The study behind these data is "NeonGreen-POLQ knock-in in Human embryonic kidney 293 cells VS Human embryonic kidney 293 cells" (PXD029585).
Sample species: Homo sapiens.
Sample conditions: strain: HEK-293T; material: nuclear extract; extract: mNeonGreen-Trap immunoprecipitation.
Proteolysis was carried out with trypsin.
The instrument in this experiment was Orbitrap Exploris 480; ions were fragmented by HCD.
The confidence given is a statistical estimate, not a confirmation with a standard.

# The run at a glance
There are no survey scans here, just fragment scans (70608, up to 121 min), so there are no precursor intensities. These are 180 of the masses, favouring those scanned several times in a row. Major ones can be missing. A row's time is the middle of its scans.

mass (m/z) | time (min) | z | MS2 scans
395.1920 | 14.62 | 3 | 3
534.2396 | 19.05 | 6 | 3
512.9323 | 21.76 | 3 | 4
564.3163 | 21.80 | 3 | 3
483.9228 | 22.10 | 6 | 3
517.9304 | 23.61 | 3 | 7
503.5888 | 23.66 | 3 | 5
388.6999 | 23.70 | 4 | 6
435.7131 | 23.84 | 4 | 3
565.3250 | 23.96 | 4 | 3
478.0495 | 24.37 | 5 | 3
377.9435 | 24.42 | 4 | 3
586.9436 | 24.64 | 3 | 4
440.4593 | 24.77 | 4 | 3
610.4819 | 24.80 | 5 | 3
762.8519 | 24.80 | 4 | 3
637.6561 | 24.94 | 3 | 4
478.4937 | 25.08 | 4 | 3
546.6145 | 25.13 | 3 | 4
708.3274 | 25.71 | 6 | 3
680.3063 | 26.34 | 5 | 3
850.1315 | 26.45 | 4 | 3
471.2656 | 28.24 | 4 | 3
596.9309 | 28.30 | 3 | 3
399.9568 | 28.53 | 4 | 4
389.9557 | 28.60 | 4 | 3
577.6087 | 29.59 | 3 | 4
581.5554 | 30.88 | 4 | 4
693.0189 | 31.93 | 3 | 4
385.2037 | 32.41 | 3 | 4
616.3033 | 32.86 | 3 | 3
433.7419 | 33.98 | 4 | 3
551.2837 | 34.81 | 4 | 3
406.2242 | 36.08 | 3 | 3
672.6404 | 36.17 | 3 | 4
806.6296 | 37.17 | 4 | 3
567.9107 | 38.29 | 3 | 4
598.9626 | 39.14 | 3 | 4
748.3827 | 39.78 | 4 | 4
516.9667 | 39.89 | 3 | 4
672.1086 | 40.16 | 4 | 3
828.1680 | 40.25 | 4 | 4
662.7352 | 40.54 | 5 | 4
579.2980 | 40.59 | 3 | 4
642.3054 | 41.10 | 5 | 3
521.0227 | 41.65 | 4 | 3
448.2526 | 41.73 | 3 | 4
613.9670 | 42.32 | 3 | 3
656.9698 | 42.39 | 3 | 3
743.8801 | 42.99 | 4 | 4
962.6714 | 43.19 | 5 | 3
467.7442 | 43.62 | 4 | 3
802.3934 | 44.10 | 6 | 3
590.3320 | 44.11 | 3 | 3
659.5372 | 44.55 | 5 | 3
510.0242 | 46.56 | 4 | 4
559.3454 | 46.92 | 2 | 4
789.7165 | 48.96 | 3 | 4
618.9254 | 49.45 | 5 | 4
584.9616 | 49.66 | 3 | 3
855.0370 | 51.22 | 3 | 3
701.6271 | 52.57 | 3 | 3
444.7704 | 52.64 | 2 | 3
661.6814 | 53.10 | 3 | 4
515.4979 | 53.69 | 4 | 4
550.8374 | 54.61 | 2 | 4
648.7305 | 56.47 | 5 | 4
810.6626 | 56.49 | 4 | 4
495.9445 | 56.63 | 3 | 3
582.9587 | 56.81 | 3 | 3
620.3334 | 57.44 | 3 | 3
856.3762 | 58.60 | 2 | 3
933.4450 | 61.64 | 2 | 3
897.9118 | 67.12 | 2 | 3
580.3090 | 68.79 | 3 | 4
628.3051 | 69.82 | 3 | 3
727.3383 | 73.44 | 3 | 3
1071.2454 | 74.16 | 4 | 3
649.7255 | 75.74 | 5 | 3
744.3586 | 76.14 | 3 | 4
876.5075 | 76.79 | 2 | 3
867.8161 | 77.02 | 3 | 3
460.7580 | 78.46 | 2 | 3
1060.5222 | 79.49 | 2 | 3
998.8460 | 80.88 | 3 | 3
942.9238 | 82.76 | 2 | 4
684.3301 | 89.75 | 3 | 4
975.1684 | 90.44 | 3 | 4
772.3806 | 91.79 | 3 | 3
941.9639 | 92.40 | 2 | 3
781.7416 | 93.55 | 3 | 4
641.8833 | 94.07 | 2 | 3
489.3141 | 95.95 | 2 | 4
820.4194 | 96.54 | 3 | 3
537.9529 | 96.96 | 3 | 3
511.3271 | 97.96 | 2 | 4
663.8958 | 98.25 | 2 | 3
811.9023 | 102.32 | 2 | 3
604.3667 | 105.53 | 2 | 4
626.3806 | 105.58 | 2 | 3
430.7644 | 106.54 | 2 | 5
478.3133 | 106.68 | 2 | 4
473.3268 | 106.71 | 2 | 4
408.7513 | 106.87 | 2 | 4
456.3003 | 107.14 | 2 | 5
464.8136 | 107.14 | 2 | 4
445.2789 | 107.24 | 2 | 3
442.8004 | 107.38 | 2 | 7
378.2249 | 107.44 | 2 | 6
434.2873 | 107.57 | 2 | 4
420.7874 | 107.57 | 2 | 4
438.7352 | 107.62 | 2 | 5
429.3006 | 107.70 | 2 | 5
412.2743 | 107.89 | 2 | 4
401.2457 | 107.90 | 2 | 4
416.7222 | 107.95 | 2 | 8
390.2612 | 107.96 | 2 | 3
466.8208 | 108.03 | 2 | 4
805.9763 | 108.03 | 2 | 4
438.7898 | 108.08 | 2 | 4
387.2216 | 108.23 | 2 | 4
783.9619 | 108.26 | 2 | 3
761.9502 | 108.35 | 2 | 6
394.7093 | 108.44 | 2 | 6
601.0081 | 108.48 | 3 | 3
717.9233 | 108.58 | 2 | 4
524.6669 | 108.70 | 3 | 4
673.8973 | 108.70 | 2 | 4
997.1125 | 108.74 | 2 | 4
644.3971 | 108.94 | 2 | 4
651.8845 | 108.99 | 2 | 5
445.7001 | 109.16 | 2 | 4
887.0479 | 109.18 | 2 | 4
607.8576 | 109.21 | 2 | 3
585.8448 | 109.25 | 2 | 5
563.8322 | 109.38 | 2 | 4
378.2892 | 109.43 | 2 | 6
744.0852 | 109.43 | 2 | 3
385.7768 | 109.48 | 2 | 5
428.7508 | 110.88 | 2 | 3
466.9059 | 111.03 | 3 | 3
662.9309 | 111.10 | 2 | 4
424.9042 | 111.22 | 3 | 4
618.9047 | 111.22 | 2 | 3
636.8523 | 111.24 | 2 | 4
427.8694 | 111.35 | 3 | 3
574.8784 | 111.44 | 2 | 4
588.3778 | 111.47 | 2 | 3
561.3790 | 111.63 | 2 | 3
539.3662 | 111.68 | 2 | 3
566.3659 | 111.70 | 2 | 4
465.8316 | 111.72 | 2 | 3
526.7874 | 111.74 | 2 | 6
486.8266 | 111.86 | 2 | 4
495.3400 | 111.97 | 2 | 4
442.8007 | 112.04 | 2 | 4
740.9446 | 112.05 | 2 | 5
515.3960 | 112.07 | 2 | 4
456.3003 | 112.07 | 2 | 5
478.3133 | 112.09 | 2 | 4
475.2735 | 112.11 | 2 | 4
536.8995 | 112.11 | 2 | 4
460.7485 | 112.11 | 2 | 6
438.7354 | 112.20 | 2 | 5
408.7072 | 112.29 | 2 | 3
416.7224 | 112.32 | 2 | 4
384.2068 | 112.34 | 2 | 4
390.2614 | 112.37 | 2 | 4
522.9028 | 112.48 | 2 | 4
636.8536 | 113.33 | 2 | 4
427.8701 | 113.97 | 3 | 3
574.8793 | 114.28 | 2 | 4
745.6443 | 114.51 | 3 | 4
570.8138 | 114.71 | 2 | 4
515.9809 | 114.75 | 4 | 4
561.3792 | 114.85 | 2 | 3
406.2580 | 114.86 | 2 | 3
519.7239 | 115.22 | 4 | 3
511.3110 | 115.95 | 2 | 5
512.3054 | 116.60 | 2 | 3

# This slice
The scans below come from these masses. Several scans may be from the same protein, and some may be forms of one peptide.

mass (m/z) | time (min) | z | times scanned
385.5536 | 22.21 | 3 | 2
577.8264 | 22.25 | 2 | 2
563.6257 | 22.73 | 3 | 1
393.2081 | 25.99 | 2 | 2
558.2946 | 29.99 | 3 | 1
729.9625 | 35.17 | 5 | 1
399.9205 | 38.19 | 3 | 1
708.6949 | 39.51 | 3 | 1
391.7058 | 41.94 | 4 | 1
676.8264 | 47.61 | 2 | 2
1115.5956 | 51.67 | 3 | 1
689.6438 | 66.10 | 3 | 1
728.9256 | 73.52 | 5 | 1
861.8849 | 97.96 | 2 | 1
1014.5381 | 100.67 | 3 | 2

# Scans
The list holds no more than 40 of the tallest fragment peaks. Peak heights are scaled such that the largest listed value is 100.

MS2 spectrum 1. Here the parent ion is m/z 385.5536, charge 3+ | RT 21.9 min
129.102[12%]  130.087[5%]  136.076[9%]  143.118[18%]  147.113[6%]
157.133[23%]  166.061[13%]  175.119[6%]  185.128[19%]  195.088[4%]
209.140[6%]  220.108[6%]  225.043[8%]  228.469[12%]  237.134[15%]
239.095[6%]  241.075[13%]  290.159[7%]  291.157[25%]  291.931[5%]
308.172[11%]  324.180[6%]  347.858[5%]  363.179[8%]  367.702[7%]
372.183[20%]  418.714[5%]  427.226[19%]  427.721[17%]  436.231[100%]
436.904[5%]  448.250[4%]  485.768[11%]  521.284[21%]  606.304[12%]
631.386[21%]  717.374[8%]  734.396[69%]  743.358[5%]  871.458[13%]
Assignment: IAVHCTVRGAK
Reliability: confident
What each peak is:
436.231 y(8)++
734.396 y(7)+
291.157 y(8)+++
157.133 a(2)+
521.284 y(10)++
631.386 y(6)+
427.226 y(8)-H2O++
185.128 b(2)+
427.721 y(8)-NH3++
237.134 internal-VH
871.458 y(8)+
241.075 internal-HC
129.102 y(1)-H2O+
485.768 y(9)++
308.172 internal-AVH
717.374 y(7)-NH3+
367.702 y(7)++
209.140 internal-VH-CO
324.180 y(9)+++
147.113 y(1)+
130.087 y(1)-NH3+
347.858 y(10)+++

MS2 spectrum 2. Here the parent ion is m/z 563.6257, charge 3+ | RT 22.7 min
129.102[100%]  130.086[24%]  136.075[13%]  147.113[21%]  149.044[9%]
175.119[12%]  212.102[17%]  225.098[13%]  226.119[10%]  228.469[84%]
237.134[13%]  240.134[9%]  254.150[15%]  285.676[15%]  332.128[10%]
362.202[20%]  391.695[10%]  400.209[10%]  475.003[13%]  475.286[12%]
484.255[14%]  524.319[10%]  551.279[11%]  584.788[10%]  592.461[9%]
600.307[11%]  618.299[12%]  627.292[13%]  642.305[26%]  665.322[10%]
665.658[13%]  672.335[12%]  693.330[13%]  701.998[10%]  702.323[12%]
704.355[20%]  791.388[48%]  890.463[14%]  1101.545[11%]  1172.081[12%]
Assignment: KKPSM(+15.99)PNVSNDLSQK
Reliability: confident
What each peak is:
129.102 b(2)++
791.388 y(7)+
130.086 y(1)-NH3+
147.113 y(1)+
362.202 y(3)+
704.355 y(6)+
212.102 internal-PN
890.463 y(8)+
484.255 b(9)-H2O++
475.286 y(4)+
551.279 y(10)++
1101.545 y(10)+
391.695 b(7)-NH3++
332.128 internal-PSM(+15.99)
524.319 b(5)-CH4SO+
400.209 b(7)++

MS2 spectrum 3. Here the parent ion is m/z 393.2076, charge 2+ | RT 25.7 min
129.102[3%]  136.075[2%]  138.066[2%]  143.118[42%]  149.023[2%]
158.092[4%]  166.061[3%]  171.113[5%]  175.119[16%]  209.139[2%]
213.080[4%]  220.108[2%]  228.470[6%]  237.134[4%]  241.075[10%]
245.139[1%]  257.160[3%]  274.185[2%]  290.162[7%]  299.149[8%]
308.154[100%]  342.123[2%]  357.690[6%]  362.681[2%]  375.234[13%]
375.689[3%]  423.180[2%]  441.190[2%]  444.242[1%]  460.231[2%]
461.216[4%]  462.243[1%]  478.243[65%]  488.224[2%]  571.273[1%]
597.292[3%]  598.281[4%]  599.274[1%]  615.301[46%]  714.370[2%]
Assignment: AVHCTVR
Reliability: confident
What each peak is:
308.154 y(5)++
478.243 y(4)+
615.301 y(5)+
143.118 a(2)+
175.119 y(1)+
375.234 y(3)+
241.075 internal-HC
299.149 y(5)-H2O++
290.162 b(3)-H2O+
357.690 y(6)++
171.113 b(2)+
598.281 y(5)-NH3+
461.216 y(4)-NH3+
213.080 internal-HC-CO
158.092 y(1)-NH3+
237.134 internal-VH
257.160 y(2)-NH3+
597.292 y(5)-H2O+
441.190 internal-VHCT
342.123 internal-HCT
274.185 y(2)+
460.231 y(4)-H2O+
714.370 y(6)+
209.139 internal-VH-CO

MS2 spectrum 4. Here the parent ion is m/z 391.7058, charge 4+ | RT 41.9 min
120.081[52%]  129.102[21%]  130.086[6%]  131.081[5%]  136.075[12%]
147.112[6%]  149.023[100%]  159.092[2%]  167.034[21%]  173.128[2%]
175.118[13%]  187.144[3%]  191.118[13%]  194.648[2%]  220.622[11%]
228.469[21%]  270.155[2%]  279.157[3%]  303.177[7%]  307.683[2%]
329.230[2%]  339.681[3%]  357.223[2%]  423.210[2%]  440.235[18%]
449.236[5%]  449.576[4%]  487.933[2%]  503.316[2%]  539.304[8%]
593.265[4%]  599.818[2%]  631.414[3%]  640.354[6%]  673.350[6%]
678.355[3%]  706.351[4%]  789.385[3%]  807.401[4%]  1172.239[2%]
Assignment: AFFDRSSLTVHQR
Reliability: confident
What each peak is:
120.081 Imm-F
440.235 y(3)+
191.118 a(2)+
175.118 y(1)+
220.622 y(3)++
539.304 y(4)+
303.177 y(2)+
673.350 y(11)++
640.354 y(5)+
449.236 y(11)+++
423.210 y(3)-NH3+
599.818 y(10)++
270.155 y(4)++

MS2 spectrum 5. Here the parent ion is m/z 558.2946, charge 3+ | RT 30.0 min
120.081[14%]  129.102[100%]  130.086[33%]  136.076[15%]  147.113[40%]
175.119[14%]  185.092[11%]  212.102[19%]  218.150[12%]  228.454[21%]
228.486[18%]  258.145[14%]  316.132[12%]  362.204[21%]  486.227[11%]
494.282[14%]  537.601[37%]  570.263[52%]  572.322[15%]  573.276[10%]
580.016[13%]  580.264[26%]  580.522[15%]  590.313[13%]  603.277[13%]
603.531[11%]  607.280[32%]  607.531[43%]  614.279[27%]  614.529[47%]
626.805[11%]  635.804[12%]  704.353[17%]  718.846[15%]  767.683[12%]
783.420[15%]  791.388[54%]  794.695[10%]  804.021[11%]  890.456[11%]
Relative to scan 2, this peptide measures about 15.99 Da lighter. Recurring here: that scan's b(2)++, y(1)+, y(3)+, y(6)+, y(7)+ and y(8)+.
Assignment: KKPSMPNVSNDLSQK
Reliability: confident
What each peak is:
129.102 b(2)++
791.388 y(7)+
147.113 y(1)+
130.086 y(1)-NH3+
362.204 y(3)+
704.353 y(6)+
783.420 b(7)+
572.322 b(5)+
258.145 y(2)-NH3+
590.313 y(5)+
316.132 internal-PSM
890.456 y(8)+

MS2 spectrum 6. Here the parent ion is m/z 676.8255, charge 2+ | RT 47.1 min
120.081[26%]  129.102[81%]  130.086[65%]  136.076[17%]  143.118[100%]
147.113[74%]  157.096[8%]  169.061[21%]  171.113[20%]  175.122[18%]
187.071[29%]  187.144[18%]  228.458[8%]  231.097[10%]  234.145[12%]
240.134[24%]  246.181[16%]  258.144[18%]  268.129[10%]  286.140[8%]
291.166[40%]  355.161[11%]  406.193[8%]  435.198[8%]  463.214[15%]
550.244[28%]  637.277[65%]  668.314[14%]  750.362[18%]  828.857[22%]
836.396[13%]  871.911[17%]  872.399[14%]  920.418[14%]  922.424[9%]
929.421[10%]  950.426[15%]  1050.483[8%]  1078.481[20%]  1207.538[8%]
Assignment: EEAMRWFQQK
Reliability: fairly confident
What each peak is:
129.102 y(1)-H2O+
147.113 y(1)+
130.086 y(1)-NH3+
120.081 Imm-F
1078.481 b(8)+
258.144 y(2)-NH3+
950.426 b(7)+
668.314 precursor-NH3++
231.097 a(2)+
922.424 a(7)+
1050.483 a(8)+

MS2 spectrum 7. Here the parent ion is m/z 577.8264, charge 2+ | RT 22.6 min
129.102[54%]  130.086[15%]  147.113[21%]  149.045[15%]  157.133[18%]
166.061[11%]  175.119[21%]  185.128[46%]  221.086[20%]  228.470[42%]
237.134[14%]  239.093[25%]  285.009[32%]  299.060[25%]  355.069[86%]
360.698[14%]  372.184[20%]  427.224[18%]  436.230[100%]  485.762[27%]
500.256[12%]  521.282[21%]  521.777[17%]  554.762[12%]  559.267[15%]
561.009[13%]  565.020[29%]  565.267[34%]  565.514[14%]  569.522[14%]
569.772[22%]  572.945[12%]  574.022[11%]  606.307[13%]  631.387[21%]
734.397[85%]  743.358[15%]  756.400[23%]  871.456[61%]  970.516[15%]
The same neutral mass as scan 1, in a different charge state. The peaks in common include that scan's b(2)+, y(1)+, y(6)+, y(7)+, y(8)+, y(8)++, y(9)++ and y(10)++.
Assignment: IAVHCTVRGAK
Reliability: confident
What each peak is:
436.230 y(8)++
734.397 y(7)+
871.456 y(8)+
129.102 y(1)-H2O+
185.128 b(2)+
485.762 y(9)++
521.282 y(10)++
147.113 y(1)+
631.387 y(6)+
427.224 y(8)-H2O++
157.133 a(2)+
130.086 y(1)-NH3+
970.516 y(9)+
237.134 internal-VH

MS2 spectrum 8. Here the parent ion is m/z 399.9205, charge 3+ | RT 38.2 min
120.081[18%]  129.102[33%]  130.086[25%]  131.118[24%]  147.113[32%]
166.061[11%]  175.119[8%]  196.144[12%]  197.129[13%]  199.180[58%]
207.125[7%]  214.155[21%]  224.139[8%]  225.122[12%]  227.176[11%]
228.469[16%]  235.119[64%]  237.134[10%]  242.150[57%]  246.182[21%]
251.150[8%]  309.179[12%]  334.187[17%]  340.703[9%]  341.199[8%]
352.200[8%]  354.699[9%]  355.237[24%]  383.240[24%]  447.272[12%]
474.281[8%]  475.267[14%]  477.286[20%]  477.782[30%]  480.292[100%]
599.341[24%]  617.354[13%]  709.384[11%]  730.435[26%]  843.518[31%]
Assignment: ILQLLHPHVK
Reliability: confident
What each peak is:
480.292 y(4)+
235.119 internal-HP
199.180 a(2)+
242.150 internal-LQ
129.102 y(1)-H2O+
147.113 y(1)+
843.518 y(7)+
477.782 y(8)-NH3++
730.435 y(6)+
130.086 y(1)-NH3+
355.237 b(3)+
383.240 y(3)+
246.182 y(2)+
214.155 internal-LQ-CO
334.187 internal-PHV
617.354 y(5)+
309.179 y(5)++
227.176 b(2)+
237.134 internal-HV
251.150 internal-LH
207.125 internal-HP-CO

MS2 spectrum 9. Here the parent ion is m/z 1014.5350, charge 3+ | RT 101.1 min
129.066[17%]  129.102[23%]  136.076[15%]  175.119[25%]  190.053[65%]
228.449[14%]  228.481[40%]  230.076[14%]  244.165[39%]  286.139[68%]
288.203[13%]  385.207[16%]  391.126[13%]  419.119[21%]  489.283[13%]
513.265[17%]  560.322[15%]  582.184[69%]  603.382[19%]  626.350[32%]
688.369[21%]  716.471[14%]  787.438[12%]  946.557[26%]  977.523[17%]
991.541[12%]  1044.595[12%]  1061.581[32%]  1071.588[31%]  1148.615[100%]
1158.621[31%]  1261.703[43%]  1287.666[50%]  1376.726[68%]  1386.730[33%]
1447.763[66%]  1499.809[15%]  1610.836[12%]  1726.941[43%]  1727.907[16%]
Assignment: KVLTYSDLANTAQQSETFQFLADILPK
Reliability: tentative
What each peak is:
244.165 y(2)+
129.102 y(1)-H2O+
136.076 Imm-Y
1044.595 y(9)+
991.541 b(9)+

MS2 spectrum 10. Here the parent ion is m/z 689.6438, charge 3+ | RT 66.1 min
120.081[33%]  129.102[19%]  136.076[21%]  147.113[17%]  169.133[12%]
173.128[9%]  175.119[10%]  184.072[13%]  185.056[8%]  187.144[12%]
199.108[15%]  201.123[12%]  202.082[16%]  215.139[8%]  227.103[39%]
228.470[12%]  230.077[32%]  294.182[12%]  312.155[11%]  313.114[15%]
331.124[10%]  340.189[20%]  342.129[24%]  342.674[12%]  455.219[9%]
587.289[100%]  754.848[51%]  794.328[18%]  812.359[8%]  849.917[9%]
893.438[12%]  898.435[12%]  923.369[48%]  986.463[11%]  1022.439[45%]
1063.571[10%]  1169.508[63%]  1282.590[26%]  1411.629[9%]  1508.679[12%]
Assignment: NDTLDPEPFVDCKECGR(+0.98)K
Reliability: doubtful
What each peak is:
754.848 y(13)++
120.081 Imm-F
230.077 b(2)+
1282.590 y(11)+
342.129 internal-DPE
129.102 y(1)-H2O+
147.113 y(1)+
202.082 a(2)+
313.114 b(3)-H2O+
1508.679 y(13)+
331.124 b(3)+
1411.629 y(12)+
812.359 y(14)++

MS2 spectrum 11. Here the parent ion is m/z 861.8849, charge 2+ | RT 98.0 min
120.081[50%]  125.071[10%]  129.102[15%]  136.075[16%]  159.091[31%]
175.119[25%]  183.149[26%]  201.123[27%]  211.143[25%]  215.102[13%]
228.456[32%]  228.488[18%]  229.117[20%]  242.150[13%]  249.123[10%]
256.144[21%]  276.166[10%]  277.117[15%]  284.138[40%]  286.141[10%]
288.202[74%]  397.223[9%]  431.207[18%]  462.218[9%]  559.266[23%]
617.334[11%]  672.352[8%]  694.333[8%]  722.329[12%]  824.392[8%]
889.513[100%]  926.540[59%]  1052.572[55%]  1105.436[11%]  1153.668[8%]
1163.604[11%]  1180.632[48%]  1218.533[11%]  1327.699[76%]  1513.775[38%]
Assignment: DLFELDDDFTAMYK
Reliability: tentative
What each peak is:
120.081 Imm-F
201.123 a(2)+
229.117 b(2)+
136.075 Imm-Y
129.102 y(1)-H2O+
1105.436 y(9)+
1218.533 y(10)+
Likely interfering peptide: IPWFQYPIIYDIR, charge 2, m/z 862.46; its peaks: y(1)+ 175.119, b(2)+ 211.143, y(2)+ 288.202, b(3)+ 397.223, b(5)+ 672.352, y(7)+ 889.513, y(8)+ 1052.572, y(9)+ 1180.632, y(10)+ 1327.699, y(11)+ 1513.775

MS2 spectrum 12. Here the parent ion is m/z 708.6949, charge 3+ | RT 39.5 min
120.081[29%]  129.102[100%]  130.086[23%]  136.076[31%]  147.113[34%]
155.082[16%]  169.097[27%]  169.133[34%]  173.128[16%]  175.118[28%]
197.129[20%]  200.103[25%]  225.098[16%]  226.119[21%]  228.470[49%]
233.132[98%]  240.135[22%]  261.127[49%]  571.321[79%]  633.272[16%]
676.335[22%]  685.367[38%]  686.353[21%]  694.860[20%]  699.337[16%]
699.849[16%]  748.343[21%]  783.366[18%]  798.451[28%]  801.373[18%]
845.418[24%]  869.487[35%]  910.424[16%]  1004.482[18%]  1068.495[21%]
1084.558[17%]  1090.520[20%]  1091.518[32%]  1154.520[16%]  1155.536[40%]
Assignment: QAASTSGPTPAASQALNPQAQK
Reliability: fairly confident
What each peak is:
129.102 y(1)-H2O+
571.321 y(5)+
685.367 y(6)+
869.487 y(8)+
147.113 y(1)+
798.451 y(7)+
200.103 b(2)+
130.086 y(1)-NH3+
240.135 internal-PAA
783.366 b(9)-H2O+
801.373 b(9)+
1084.558 y(10)+

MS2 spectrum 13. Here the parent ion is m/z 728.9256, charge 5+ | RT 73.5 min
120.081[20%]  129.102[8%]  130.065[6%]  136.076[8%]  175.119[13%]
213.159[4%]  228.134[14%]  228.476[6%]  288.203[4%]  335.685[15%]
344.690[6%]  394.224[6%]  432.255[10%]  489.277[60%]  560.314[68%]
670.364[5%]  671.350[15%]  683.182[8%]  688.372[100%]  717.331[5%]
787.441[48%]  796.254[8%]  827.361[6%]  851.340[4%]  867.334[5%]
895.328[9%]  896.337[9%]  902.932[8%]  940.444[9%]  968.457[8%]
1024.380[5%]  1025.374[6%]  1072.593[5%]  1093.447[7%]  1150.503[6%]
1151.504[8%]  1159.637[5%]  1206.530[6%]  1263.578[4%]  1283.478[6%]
Assignment: none found

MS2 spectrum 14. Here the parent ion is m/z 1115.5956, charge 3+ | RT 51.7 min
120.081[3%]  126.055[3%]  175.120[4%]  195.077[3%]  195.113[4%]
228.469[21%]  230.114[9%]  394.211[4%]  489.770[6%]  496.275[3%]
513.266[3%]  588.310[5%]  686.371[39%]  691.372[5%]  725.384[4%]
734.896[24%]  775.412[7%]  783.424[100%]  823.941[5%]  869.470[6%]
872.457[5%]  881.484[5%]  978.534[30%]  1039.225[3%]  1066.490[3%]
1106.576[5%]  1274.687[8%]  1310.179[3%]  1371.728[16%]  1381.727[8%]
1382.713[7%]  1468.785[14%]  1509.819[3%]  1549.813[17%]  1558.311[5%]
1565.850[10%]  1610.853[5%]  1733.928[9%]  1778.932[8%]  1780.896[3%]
Assignment: TQPPTTVSTGKPTSQVPAPPPPAQPPPAAVEAAR via the M+1 peak
Reliability: fairly confident
What each peak is:
783.424 y(16)++
686.371 y(14)++
978.534 y(10)+
734.896 y(15)++
1549.813 b(32)++
1371.728 y(14)+
1468.785 y(15)+
1565.850 y(16)+
230.114 b(2)+
1733.928 y(18)+
1274.687 y(13)+
1778.932 b(18)+
489.770 y(10)++
1610.853 b(16)+
588.310 internal-PPPPAQ
1106.576 y(11)+
881.484 y(9)+
725.384 b(7)+
394.211 internal-PPAQ
195.113 internal-PP
175.120 y(1)+
496.275 internal-PPTTV
1310.179 y(27)++
513.266 internal-PTSQV

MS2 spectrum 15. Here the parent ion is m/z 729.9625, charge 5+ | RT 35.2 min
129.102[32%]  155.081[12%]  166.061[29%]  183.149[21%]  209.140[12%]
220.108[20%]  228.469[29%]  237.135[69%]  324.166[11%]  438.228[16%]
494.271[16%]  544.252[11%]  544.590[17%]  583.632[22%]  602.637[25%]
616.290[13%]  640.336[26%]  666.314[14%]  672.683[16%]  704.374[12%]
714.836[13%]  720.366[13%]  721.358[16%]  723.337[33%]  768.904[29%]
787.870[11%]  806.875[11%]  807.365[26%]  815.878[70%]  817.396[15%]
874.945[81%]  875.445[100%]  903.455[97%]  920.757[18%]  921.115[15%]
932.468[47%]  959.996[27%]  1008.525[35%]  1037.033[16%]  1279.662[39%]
Assignment: VHSAVWNGNHGATNQGPLGPDEKPHLGPGPSHQPR
Reliability: fairly confident
What each peak is:
875.445 y(8)+
903.455 y(17)++
874.945 y(16)++
815.878 b(16)++
237.135 b(2)+
932.468 y(9)+
1279.662 y(12)+
1008.525 y(19)++
723.337 b(14)++
768.904 y(14)++
959.996 y(18)++
640.336 y(12)++
807.365 b(16)-NH3++
602.637 y(17)+++
583.632 y(16)+++
544.590 b(16)+++ isotope
1037.033 y(20)++
672.683 y(19)+++
438.228 y(8)++
494.271 b(5)+
666.314 b(13)++
155.081 internal-GP
209.140 a(2)+
544.252 b(16)+++
324.166 b(3)+
806.875 b(16)-H2O++

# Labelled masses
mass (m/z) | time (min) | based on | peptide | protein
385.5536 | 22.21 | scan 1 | IAVHCTVRGAK | RPL11
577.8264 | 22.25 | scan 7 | IAVHCTVRGAK | RPL11
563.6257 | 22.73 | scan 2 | KKPSM(+15.99)PNVSNDLSQK | CREBBP
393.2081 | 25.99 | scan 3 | AVHCTVR | RPL11
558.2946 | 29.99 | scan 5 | KKPSMPNVSNDLSQK | CREBBP
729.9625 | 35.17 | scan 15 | VHSAVWNGNHGATNQGPLGPDEKPHLGPGPSHQPR | CECR2
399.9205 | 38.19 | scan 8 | ILQLLHPHVK | DGCR8
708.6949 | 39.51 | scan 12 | QAASTSGPTPAASQALNPQAQK | CREBBP
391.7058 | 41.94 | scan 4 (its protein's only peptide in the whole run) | AFFDRSSLTVHQR | ZNF2 (rests on one peptide)
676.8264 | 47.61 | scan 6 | EEAMRWFQQK | RPL11
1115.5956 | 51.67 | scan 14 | TQPPTTVSTGKPTSQVPAPPPPAQPPPAAVEAAR via the M+1 peak | CREBBP
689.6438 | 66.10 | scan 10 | NDTLDPEPFVDCKECGR(+0.98)K (only a guess) | CREBBP, if the peptide is right
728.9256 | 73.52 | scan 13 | unassigned | -
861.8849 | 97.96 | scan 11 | DLFELDDDFTAMYK (uncertain) | CECR2, if the peptide is right
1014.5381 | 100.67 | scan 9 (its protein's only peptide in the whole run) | KVLTYSDLANTAQQSETFQFLADILPK (uncertain) | CHRAC1, if the peptide is right (rests on one peptide)

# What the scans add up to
- Scans 1, 3, 6 and 7: 3 peptides of Large ribosomal subunit protein uL5 (RPL11, P62913). These scans cover residues 68-78 and 160-169 of its 178 residues.
- Scans 2, 5, 12 and 14: 3 peptides of CREB-binding protein (CREBBP, Q92793). These scans cover residues 136-157, 1606-1620 and 1927-1960 of its 2442 residues. Scan 10 may belong here too.